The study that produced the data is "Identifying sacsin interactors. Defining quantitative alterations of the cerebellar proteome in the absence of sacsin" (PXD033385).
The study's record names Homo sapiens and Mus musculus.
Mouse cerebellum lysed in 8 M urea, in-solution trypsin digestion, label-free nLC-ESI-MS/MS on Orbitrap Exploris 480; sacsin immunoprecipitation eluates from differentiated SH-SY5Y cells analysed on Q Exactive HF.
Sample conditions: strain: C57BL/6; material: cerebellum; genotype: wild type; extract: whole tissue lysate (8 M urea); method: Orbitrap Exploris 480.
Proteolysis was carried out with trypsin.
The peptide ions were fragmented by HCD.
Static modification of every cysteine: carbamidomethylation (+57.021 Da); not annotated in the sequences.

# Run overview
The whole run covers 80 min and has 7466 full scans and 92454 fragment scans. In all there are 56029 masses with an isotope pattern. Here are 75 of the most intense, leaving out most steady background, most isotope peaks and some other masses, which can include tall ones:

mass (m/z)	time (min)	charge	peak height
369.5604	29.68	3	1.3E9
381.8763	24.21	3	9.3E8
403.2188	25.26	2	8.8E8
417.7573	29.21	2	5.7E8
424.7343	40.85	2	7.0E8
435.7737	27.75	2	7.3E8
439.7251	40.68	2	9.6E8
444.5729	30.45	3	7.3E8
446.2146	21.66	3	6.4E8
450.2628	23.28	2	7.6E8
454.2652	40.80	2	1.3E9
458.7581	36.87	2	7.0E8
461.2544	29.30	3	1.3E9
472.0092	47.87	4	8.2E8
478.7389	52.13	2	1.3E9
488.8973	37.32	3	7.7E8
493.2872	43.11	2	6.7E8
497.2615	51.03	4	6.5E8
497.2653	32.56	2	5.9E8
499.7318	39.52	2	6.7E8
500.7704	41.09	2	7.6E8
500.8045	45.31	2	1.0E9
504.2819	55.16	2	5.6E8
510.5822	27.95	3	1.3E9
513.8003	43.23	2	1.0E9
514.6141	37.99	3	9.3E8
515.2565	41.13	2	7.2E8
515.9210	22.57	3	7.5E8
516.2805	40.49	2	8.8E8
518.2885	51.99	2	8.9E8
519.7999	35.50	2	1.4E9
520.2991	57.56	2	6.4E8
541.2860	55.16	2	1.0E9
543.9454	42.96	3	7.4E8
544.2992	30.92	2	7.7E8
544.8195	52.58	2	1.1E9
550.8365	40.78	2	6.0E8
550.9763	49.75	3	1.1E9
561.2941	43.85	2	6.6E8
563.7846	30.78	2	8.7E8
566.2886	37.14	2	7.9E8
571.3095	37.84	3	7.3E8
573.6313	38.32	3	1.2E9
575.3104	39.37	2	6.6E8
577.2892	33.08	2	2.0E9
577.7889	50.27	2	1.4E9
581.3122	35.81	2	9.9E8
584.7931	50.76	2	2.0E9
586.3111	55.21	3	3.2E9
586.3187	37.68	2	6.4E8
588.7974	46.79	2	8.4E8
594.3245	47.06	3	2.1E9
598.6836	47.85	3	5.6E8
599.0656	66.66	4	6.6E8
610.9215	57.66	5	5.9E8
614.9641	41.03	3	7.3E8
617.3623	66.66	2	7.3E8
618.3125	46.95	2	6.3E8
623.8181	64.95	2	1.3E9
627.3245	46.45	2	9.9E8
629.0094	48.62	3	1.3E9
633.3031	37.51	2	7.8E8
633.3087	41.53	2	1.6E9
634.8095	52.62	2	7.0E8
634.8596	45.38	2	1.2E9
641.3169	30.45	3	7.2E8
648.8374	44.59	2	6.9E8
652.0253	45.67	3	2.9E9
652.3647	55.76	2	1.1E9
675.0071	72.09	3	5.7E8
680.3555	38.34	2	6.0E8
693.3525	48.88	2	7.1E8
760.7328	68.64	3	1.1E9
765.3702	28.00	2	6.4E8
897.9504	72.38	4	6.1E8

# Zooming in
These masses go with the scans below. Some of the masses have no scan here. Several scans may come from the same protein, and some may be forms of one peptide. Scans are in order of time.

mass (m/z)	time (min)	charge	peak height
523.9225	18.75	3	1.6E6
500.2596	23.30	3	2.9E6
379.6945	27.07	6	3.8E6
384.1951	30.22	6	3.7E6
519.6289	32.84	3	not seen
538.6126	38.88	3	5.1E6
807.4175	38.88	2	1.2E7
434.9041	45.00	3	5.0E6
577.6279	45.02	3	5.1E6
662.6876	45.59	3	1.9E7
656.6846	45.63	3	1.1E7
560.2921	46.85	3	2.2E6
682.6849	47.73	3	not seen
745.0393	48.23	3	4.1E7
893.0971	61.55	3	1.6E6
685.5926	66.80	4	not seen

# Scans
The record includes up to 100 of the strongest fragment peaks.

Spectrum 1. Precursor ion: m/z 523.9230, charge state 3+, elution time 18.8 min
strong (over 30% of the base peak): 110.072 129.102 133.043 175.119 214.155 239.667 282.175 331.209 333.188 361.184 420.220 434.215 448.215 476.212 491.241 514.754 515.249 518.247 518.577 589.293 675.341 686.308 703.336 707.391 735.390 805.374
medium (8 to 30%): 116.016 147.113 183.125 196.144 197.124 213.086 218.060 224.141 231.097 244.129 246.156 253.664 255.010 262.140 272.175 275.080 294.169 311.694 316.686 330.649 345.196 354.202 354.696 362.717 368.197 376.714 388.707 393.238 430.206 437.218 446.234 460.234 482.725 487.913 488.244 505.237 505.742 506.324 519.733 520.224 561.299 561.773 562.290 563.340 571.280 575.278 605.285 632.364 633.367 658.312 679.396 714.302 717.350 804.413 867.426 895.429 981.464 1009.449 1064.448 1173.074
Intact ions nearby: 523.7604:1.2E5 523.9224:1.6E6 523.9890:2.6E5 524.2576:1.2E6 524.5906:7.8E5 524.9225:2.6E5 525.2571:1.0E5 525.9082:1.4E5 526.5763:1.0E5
Candidate: NTYLPNCINFSAR - leaning, 80%
Protein: Dynein axonemal heavy chain 3 (DNAH3, Q8TD57, Homo sapiens), if the peptide is right
Annotated peaks: 175.119 (y1+ +R); 246.156 (y2+ +A); 333.188 (y3+ +S); 707.391 (y6+ +INF); 354.202 (y6++); 867.426 (y7+ +C); 434.215 (y7++); 981.464 (y8+ +N); 491.241 (y8++); 589.293 (b5+); 703.336 (b6+ +N); 345.196 (y6-H2O++); 482.725 (y8-NH3++); 571.280 (b5-H2O+); 686.308 (b6-NH3+); 518.247 (parent-NH3+++); 133.043 (imm C(cam)); 518.577 (parent-NH3+++ 13C)

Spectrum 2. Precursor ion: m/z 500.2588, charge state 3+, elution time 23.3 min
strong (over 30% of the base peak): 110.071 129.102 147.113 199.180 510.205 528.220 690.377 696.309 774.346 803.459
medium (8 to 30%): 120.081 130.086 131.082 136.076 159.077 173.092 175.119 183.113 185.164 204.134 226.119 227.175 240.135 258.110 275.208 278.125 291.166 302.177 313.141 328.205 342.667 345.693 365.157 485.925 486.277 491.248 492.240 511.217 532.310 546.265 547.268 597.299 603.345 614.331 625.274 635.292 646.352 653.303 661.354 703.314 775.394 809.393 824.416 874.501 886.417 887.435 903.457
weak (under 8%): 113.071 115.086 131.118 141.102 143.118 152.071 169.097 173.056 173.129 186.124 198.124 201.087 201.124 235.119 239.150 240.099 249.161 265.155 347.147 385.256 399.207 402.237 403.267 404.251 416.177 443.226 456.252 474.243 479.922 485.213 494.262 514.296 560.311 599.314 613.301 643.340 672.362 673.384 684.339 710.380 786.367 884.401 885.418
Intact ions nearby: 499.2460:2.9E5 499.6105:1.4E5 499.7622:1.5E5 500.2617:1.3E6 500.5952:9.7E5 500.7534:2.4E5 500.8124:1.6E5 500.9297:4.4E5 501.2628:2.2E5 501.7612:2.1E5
Candidate: GNVYFDLKSRGDK - leaning, 75%
Protein: Probable cysteine--tRNA ligase, mitochondrial (CARS2, Q9HA77, Homo sapiens), if the peptide is right
Annotated peaks: 147.113 (y1+ +K); 690.377 (y6+); 345.693 (y6++); 803.459 (y7+ +L); 402.237 (y7++); 696.309 (b6+); 809.393 (b7+ +L); 129.102 (y1-H2O+); 130.086 (y1-NH3+); 672.362 (y6-H2O+); 494.262 (parent-H2O+++); 120.081 (imm F); 136.076 (imm Y)

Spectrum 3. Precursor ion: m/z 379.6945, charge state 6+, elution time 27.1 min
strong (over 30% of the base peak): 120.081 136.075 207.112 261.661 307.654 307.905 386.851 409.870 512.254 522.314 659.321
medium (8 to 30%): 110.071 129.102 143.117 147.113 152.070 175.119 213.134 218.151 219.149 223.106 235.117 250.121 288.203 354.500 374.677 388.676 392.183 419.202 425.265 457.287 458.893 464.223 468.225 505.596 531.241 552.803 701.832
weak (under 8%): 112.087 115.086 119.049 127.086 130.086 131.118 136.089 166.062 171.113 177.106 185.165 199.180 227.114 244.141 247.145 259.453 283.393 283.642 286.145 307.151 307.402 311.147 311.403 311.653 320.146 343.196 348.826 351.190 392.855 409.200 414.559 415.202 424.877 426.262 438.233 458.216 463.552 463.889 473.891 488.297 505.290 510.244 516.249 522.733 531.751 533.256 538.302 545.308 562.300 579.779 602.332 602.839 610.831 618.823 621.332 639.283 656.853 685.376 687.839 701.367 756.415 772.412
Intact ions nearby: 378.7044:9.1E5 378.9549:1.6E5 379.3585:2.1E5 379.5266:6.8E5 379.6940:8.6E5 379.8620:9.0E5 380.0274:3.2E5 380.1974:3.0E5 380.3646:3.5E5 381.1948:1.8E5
Candidate: unidentified

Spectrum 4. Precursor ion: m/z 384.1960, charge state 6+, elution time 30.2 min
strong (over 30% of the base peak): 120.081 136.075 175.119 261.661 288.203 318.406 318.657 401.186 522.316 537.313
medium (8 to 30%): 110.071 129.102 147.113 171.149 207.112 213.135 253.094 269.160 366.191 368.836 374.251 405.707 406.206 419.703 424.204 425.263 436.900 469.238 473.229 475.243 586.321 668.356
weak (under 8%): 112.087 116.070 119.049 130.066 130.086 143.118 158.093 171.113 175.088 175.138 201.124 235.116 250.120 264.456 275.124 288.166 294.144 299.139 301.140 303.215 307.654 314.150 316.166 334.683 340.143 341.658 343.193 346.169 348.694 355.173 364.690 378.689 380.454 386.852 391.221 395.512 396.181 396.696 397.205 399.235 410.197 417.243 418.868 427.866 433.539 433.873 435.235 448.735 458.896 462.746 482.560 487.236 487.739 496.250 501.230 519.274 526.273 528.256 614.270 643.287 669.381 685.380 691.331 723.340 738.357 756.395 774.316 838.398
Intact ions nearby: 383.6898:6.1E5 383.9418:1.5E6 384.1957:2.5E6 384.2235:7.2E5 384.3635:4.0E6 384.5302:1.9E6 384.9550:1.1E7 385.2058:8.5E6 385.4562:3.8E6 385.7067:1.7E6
Candidate: [Carbamyl]-SRHEEHERPPFVAYPHLR - doubtful, 30%
Protein: Cytochrome c oxidase subunit 6A1, mitochondrial (Cox6a1, P43024), if the peptide is right
Annotated peaks: 175.119 (y1+ +R); 288.203 (y2+ +L); 425.263 (y3+ +H); 213.135 (y3++); 522.316 (y4+ +P); 261.661 (y4++); 685.380 (y5+ +Y); 343.193 (y5++); 424.204 (b3+ +[Carbamyl]-SRH); 368.836 (b8+++); 401.186 (b9+++ +P); 433.539 (b10+++ +P); 723.340 (b11++ +F); 482.560 (b11+++); 158.093 (y1-NH3+); 668.356 (y5-NH3+); 334.683 (y5-NH3++); 143.118 (internal-VA-CO); 171.113 (internal-VA); 110.071 (imm H); 112.087 (imm R-NH3); 120.081 (imm F); 136.075 (imm Y); 433.873 (b10+++ 13C)

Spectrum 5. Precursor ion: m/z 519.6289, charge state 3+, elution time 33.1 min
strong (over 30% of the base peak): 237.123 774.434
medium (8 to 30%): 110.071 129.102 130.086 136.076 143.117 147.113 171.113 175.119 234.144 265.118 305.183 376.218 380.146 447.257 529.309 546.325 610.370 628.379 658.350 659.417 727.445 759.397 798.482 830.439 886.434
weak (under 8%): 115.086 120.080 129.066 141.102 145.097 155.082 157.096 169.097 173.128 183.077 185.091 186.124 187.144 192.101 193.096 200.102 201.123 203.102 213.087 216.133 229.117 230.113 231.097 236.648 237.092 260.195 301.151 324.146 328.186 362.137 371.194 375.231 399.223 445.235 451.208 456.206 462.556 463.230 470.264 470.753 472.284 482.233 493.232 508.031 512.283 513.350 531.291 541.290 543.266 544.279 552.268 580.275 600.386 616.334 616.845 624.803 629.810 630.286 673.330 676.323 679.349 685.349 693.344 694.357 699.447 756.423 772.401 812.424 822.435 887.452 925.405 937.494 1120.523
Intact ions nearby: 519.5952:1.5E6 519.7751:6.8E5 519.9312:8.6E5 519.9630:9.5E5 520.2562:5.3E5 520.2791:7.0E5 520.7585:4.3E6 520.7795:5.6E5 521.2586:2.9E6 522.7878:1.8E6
Candidate: RLASISVATEGPVTR - confident, 99%
Protein: Cortactin-binding protein 2 (Cttnbp2, B9EJA2)
Annotated peaks: 175.119 (y1+ +R); 375.231 (y3+ +VT); 472.284 (y4+ +P); 236.648 (y4++); 529.309 (y5+ +G); 658.350 (y6+ +E); 759.397 (y7+ +T); 830.439 (y8+ +A); 628.379 (b6+); 727.445 (b7+ +V); 798.482 (b8+ +A); 512.283 (y5-NH3+); 371.194 (y7-H2O++); 812.424 (y8-H2O+); 610.370 (b6-H2O+); 600.386 (a6+); 699.447 (a7+)
Probable co-eluting peptide: TYDLVAAASK (2+, m/z 519.78): 147.113 (y1+); 234.144 (y2+); 265.118 (b2+); 305.183 (y3+); 376.218 (y4+); 380.146 (b3+); 447.257 (y5+); 493.232 (b4+); 546.325 (y6+); 774.434 (y8+); 937.494 (y9+)

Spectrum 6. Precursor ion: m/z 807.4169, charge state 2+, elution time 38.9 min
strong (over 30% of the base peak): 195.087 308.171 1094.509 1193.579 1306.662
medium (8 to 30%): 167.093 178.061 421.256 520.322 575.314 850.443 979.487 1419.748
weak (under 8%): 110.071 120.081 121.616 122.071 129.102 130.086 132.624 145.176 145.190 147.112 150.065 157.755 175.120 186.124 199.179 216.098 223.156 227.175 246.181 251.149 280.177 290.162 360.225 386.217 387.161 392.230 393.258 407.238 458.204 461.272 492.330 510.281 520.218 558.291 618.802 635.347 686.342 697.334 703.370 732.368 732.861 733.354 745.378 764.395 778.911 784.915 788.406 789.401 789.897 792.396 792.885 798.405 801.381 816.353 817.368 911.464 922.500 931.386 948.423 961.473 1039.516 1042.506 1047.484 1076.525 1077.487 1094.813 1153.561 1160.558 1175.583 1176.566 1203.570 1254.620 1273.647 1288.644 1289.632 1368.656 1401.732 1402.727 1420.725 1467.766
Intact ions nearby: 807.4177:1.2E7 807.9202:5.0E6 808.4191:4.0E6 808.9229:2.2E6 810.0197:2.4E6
Candidate: GHILVDEFQNTNVK - fairly confident, 85%; GHIIVDEFQNTNVK - doubtful, 10%
Protein: Glutathione reductase, mitochondrial (Gsr, P47791)
Annotated peaks under the best match: 147.112 (y1+ +K); 246.181 (y2+ +V); 360.225 (y3+ +N); 461.272 (y4+ +T); 575.314 (y5+ +N); 703.370 (y6+ +Q); 850.443 (y7+ +F); 979.487 (y8+ +E); 1094.509 (y9+ +D); 1193.579 (y10+ +V); 1306.662 (y11+ +L); 1419.748 (y12+ +I); 778.911 (y13++ +H); 195.087 (b2+ +GH); 308.171 (b3+ +I); 421.256 (b4+ +L); 520.322 (b5+ +V); 635.347 (b6+ +D); 764.395 (b7+ +E); 911.464 (b8+ +F); 1039.516 (b9+ +Q); 1153.561 (b10+ +N); 1254.620 (b11+ +T); 1368.656 (b12+ +N); 129.102 (y1-H2O+); 130.086 (y1-NH3+); 558.291 (y5-NH3+); 686.342 (y6-NH3+); 961.473 (y8-H2O+); 1077.487 (y9-NH3+); 1175.583 (y10-H2O+); 1176.566 (y10-NH3+); 1288.644 (y11-H2O+); 1289.632 (y11-NH3+); 1401.732 (y12-H2O+); 1402.727 (y12-NH3+); 290.162 (b3-H2O+); 618.802 (b11-H2O++); 167.093 (a2+); 280.177 (a3+); 393.258 (a4+); 492.330 (a5+); 798.405 (parent-H2O++); 199.179 (internal-IL-CO); 216.098 (internal-NT); 223.156 (internal-HI-CO); 227.175 (internal-IL); 251.149 (internal-HI); 110.071 (imm H); 120.081 (imm F)

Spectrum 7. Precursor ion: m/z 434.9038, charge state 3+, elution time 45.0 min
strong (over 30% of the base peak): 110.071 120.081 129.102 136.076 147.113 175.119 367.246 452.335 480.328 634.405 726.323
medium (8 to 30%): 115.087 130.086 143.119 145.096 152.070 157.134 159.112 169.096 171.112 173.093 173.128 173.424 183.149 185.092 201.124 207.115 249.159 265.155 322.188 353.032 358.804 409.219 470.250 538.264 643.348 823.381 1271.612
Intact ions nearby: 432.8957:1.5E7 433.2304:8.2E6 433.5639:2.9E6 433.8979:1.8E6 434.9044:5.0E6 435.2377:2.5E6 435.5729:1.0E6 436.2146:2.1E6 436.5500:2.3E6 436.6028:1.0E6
Candidate: RPIIPGMEFSR - confident, 99%
Protein: Sphingosine 1-phosphate receptor 1 (S1pr1, O08530)
Annotated peaks: 175.119 (y1+ +R); 409.219 (y3+ +FS); 538.264 (y4+ +E); 726.323 (y6+ +GM); 823.381 (y7+ +P); 367.246 (b3+ +RPI); 480.328 (b4+ +I); 634.405 (b6+ +PG); 452.335 (a4+); 120.081 (imm F)

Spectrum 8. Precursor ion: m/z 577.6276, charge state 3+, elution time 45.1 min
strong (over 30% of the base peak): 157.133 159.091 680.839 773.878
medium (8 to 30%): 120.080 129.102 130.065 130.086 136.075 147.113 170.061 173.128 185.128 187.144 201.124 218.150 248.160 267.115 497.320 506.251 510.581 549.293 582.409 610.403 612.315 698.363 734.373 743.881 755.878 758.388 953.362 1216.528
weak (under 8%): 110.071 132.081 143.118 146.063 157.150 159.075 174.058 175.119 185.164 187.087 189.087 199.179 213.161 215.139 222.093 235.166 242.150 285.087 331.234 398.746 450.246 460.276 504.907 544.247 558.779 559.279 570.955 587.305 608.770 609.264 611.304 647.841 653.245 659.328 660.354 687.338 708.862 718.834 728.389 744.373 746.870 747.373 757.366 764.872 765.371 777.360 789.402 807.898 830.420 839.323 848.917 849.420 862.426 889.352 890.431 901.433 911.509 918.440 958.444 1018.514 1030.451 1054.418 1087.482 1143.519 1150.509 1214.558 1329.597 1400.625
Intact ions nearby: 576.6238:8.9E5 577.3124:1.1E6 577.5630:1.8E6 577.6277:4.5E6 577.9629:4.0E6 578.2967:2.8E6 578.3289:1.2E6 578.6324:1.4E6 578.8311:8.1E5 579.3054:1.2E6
Candidate: ALWGRTQEEAEELAK - confident, 99%
Protein: Glucose-fructose oxidoreductase domain-containing protein 1 (Gfod1, Q3UHD2)
Annotated peaks: 147.113 (y1+ +K); 218.150 (y2+ +A); 331.234 (y3+ +L); 460.276 (y4+ +E); 660.354 (y6+ +AE); 789.402 (y7+ +E); 918.440 (y8+ +E); 680.839 (y12++); 773.878 (y13++ +W); 830.420 (y14++ +L); 185.128 (b2+ +AL); 757.366 (b13++); 129.102 (y1-H2O+); 130.086 (y1-NH3+); 201.124 (y2-NH3+); 764.872 (y13-H2O++); 765.371 (y13-NH3++); 157.133 (a2+); 159.091 (imm W)

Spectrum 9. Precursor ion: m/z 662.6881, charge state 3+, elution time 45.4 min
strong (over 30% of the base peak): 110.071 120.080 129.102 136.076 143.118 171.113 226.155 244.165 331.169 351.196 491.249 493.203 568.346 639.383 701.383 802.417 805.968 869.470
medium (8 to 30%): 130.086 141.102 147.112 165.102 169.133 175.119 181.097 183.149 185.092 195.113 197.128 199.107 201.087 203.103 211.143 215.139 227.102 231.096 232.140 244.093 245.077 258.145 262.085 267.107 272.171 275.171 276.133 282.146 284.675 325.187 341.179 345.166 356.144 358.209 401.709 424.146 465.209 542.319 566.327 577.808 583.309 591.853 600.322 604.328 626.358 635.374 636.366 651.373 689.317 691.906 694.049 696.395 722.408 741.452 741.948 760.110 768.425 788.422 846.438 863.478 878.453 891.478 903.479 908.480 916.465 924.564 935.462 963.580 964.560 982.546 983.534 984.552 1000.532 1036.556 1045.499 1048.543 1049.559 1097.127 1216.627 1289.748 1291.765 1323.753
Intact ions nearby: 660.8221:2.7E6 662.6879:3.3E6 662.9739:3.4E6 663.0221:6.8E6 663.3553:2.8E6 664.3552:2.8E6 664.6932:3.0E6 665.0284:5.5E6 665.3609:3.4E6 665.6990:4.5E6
Candidate: VAPEEHPMLLTEAPLNPK - fairly confident, 90%
Protein: a variant or close relative of Actin, cytoplasmic 1 (Actb, P60710)
Annotated peaks: 147.112 (y1+ +K); 244.165 (y2+ +P); 358.209 (y3+ +N); 568.346 (y5+ +PL); 284.675 (y5++); 639.383 (y6+ +A); 768.425 (y7+ +E); 869.470 (y8+ +T); 982.546 (y9+ +L); 908.480 (y16++); 171.113 (b2+ +VA); 129.102 (y1-H2O+); 130.086 (y1-NH3+); 226.155 (y2-H2O+); 341.179 (y3-NH3+); 935.462 (y17-NH3++); 143.118 (a2+); 325.187 (internal-PLN); 356.144 (internal-PEE); 493.203 (internal-PEEH); 110.071 (imm H)

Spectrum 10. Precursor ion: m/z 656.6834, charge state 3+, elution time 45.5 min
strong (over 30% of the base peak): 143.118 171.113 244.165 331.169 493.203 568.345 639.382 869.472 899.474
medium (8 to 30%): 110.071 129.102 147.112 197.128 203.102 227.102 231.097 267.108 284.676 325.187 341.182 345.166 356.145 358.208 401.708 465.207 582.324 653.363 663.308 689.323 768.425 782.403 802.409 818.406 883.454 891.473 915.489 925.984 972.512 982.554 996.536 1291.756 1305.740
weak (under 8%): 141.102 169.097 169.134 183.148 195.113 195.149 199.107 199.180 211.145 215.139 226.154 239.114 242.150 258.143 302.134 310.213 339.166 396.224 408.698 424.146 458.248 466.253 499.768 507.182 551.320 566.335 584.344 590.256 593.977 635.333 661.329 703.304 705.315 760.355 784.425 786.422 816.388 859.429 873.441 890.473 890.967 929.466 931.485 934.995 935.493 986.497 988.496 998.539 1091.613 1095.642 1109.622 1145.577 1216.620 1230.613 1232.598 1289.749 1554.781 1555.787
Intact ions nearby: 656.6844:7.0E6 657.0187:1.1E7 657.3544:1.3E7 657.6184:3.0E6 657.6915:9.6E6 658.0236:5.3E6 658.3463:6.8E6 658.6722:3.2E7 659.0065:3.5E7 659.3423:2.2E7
Candidate: no confident match

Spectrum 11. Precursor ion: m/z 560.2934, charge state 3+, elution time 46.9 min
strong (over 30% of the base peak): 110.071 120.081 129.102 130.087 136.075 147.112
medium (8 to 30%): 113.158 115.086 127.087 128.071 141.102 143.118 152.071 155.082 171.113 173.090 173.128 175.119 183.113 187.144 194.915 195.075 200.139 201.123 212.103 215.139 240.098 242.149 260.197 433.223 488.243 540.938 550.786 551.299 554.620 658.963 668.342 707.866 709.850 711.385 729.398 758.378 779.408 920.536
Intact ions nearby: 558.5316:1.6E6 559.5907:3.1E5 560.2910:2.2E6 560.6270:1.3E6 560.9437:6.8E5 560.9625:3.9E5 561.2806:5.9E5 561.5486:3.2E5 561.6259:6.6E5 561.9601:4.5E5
Candidate: no reliable match

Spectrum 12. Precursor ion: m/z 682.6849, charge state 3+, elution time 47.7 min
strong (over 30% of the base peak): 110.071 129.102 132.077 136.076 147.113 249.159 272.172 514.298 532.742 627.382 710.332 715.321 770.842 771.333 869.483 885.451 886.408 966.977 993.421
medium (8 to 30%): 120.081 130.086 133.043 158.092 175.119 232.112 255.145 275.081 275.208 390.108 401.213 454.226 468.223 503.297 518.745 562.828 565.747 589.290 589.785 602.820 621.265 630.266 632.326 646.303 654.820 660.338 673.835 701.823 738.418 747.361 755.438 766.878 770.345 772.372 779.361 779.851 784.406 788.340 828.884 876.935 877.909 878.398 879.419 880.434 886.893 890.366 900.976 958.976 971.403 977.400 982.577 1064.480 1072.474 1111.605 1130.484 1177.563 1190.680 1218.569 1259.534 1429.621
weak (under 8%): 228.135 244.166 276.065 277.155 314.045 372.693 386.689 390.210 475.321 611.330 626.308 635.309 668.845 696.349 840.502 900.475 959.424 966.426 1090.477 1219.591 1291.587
Candidate: LYSDRHYELNQLLEPR - confident, 99%
Protein: Nuclear pore complex protein Nup98-Nup96 (Nup98, Q6PFD9)
Annotated peaks: 175.119 (y1+ +R); 272.172 (y2+ +P); 401.213 (y3+ +E); 514.298 (y4+ +L); 627.382 (y5+ +L); 755.438 (y6+ +Q); 869.483 (y7+ +N); 982.577 (y8+ +L); 1111.605 (y9+ +E); 885.451 (y14++); 966.977 (y15++ +Y); 277.155 (b2+ +LY); 635.309 (b5+ +SDR); 772.372 (b6+ +H); 386.689 (b6++); 468.223 (b7++ +Y); 1064.480 (b8+ +E); 532.742 (b8++); 1177.563 (b9+ +L); 589.290 (b9++); 1291.587 (b10+ +N); 646.303 (b10++); 710.332 (b11++ +Q); 766.878 (b12++ +L); 158.092 (y1-NH3+); 255.145 (y2-NH3+); 738.418 (y6-NH3+); 876.935 (y14-NH3++); 701.823 (b11-NH3++); 879.419 (b14-NH3++); 249.159 (a2+); 228.135 (internal-LN); 110.071 (imm H); 136.076 (imm Y)
Probable co-eluting peptide: NCDVQGLEHDMDEINTR (3+, m/z 682.63): 275.081 (b2+); 390.108 (b3+); 390.210 (y3+); 503.297 (y4+); 747.361 (y6+); 878.398 (y7+); 1130.484 (y9+); 1259.534 (y10+)

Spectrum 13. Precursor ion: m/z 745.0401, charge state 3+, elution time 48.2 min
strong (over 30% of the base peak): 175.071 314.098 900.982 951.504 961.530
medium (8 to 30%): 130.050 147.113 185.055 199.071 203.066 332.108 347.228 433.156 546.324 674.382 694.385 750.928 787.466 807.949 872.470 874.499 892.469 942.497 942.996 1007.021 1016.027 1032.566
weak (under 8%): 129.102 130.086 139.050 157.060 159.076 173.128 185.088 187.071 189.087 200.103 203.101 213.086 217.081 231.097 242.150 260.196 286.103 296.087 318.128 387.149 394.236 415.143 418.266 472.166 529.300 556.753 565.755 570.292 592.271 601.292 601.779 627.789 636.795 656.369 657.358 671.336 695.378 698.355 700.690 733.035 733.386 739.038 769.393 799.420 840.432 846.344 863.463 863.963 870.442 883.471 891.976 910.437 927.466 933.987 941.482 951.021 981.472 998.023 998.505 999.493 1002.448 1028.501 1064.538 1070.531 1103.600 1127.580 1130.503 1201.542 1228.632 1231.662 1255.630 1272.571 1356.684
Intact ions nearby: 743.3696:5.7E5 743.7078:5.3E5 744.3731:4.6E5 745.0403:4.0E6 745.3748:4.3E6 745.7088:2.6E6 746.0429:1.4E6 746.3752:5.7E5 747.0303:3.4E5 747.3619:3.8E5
Candidate: DSETGENIRQAASSLQQASLK - confident, 99%
Protein: Stress-70 protein, mitochondrial (Hspa9, P38647)
Annotated peaks: 147.113 (y1+ +K); 260.196 (y2+ +L); 347.228 (y3+ +S); 418.266 (y4+ +A); 546.324 (y5+ +Q); 674.382 (y6+ +Q); 787.466 (y7+ +L); 394.236 (y7++); 874.499 (y8+ +S); 961.530 (y9+ +S); 1032.566 (y10+ +A); 1103.600 (y11+ +A); 1231.662 (y12+ +Q); 694.385 (y13++ +R); 750.928 (y14++ +I); 807.949 (y15++ +N); 872.470 (y16++ +E); 900.982 (y17++ +G); 951.504 (y18++ +T); 1016.027 (y19++ +E); 203.066 (b2+ +DS); 332.108 (b3+ +E); 433.156 (b4+ +T); 846.344 (b8+); 1002.448 (b9+ +R); 1130.503 (b10+ +Q); 565.755 (b10++); 1201.542 (b11+ +A); 1272.571 (b12+ +A); 636.795 (b12++); 129.102 (y1-H2O+); 130.086 (y1-NH3+); 529.300 (y5-NH3+); 656.369 (y6-H2O+); 657.358 (y6-NH3+); 863.463 (y16-H2O++); 863.963 (y16-NH3++); 891.976 (y17-H2O++); 892.469 (y17-NH3++); 942.497 (y18-H2O++); 942.996 (y18-NH3++); 1007.021 (y19-H2O++); 185.055 (b2-H2O+); 314.098 (b3-H2O+); 415.143 (b4-H2O+); 472.166 (b5-H2O+); 556.753 (b10-H2O++); 592.271 (b11-H2O++); 627.789 (b12-H2O++); 175.071 (a2+); 739.038 (parent-H2O+++); 159.076 (internal-TG); 187.071 (internal-GE); 189.087 (internal-SE-CO); 199.071 (internal-SE-H2O); 200.103 (internal-QA); 203.101 (internal-ET-CO); 213.086 (internal-ET-H2O); 217.081 (internal-SE); 231.097 (internal-ET); 242.150 (internal-LQ); 318.128 (internal-SET)

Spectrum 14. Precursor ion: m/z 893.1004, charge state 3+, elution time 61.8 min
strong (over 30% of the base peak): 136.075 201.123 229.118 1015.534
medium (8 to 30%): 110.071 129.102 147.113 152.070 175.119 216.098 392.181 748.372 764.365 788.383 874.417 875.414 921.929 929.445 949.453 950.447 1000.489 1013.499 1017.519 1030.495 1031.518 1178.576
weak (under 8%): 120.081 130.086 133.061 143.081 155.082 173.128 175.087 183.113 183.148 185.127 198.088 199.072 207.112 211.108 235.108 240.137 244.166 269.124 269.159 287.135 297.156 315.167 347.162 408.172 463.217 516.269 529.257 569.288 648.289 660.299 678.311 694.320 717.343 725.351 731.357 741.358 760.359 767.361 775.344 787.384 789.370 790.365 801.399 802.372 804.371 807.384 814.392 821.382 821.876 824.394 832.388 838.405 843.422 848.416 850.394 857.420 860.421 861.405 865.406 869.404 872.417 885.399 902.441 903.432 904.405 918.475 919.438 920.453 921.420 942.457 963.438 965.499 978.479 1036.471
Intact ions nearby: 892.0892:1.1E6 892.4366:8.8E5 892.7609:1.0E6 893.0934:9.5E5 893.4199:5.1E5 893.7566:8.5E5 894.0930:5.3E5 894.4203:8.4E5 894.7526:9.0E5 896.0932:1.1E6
Candidate: DLYANTVLSGGTTM[Oxidation]YPDIADRMQK with an M+1 precursor - leaning, 70%; DLYANTVLSGGTTMYPDIADRM[Oxidation]QK with an M+1 precursor - doubtful, 15%
Protein: a variant or close relative of Actin, cytoplasmic 1 (Actb, P60710)
Annotated peaks under the best match: 147.113 (y1+ +K); 748.372 (y6+); 821.876 (y14++); 850.394 (y15++ +G); 950.447 (y17++ +LS); 229.118 (b2+ +DL); 392.181 (b3+ +Y); 463.217 (b4+ +A); 678.311 (b6+ +NT); 129.102 (y1-H2O+); 130.086 (y1-NH3+); 731.357 (y6-NH3+); 885.399 (y16-NH3++); 211.108 (b2-H2O+); 660.299 (b6-H2O+); 760.359 (b7-NH3+); 201.123 (a2+); 198.088 (internal-GGT-H2O); 216.098 (internal-GGT); 269.124 (internal-ANT-H2O); 287.135 (internal-ANT); 297.156 (internal-NTV-H2O); 315.167 (internal-NTV); 136.075 (imm Y)

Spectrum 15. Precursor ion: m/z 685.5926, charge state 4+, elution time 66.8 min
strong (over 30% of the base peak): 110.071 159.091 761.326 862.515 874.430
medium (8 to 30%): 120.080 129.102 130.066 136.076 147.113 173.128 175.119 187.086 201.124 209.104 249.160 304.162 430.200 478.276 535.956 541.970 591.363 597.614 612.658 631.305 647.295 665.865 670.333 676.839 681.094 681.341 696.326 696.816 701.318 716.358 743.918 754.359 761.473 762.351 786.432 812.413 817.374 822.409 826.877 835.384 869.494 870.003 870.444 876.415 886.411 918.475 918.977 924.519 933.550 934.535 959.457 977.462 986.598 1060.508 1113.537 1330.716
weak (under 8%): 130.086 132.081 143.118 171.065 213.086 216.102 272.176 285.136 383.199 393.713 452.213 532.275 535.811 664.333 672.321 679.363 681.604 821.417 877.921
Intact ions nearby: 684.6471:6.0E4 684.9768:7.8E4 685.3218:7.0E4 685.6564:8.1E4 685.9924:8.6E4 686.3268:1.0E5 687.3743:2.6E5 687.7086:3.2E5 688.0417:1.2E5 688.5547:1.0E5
Candidate: QFHFTGWPDHGVPYHATGLLGFVR - fairly confident, 90%
Protein: Receptor-type tyrosine-protein phosphatase mu (Ptprm, P28828)
Annotated peaks: 175.119 (y1+ +R); 478.276 (y4+ +GFV); 591.363 (y5+ +L); 761.473 (y7+ +GL); 862.515 (y8+ +T); 933.550 (y9+ +A); 535.811 (y10++ +H); 1330.716 (y12+ +PY); 665.865 (y12++); 743.918 (y14++ +GV); 541.970 (y15+++ +H); 918.475 (y17++ +PD); 612.658 (y17+++); 835.384 (b14++); 701.318 (b6-NH3+); 886.411 (b7-H2O+); 696.326 (b12-H2O++); 696.816 (b12-NH3++); 826.877 (b14-NH3++); 681.094 (parent-H2O++++); 681.341 (parent-NH3++++); 209.104 (internal-HA); 213.086 (internal-PD); 285.136 (internal-FH); 110.071 (imm H); 120.080 (imm F); 136.076 (imm Y); 159.091 (imm W); 918.977 (y17++ 13C)

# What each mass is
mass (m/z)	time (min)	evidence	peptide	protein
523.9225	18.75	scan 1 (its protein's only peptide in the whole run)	NTYLPNCINFSAR (uncertain)	DNAH3, if the peptide is right (rests on one peptide)
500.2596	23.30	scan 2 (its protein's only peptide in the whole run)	GNVYFDLKSRGDK (uncertain)	CARS2, if the peptide is right (rests on one peptide)
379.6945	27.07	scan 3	unlabelled	-
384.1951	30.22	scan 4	[Carbamyl]-SRHEEHERPPFVAYPHLR (only a guess)	Cox6a1, if the peptide is right
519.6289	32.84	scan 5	RLASISVATEGPVTR	Cttnbp2
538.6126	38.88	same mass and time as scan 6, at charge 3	GHILVDEFQNTNVK	Gsr
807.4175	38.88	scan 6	GHILVDEFQNTNVK	Gsr
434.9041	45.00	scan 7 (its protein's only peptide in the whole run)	RPIIPGMEFSR	S1pr1 (rests on one peptide)
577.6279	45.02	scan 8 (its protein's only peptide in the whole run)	ALWGRTQEEAEELAK	Gfod1 (rests on one peptide)
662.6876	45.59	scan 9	VAPEEHPMLLTEAPLNPK	a variant or close relative of Actb
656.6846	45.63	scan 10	unlabelled	-
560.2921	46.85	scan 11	unlabelled	-
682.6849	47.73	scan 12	LYSDRHYELNQLLEPR	Nup98
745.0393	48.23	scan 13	DSETGENIRQAASSLQQASLK	Hspa9
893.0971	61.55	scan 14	DLYANTVLSGGTTM[Oxidation]YPDIADRMQK with an M+1 precursor (site uncertain)	a variant or close relative of Actb
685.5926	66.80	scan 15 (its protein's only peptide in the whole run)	QFHFTGWPDHGVPYHATGLLGFVR	Ptprm (rests on one peptide)

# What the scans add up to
- Scans 9 and 14: 2 peptides of Actin, cytoplasmic 1 (Actb, P60710) or of its close relatives.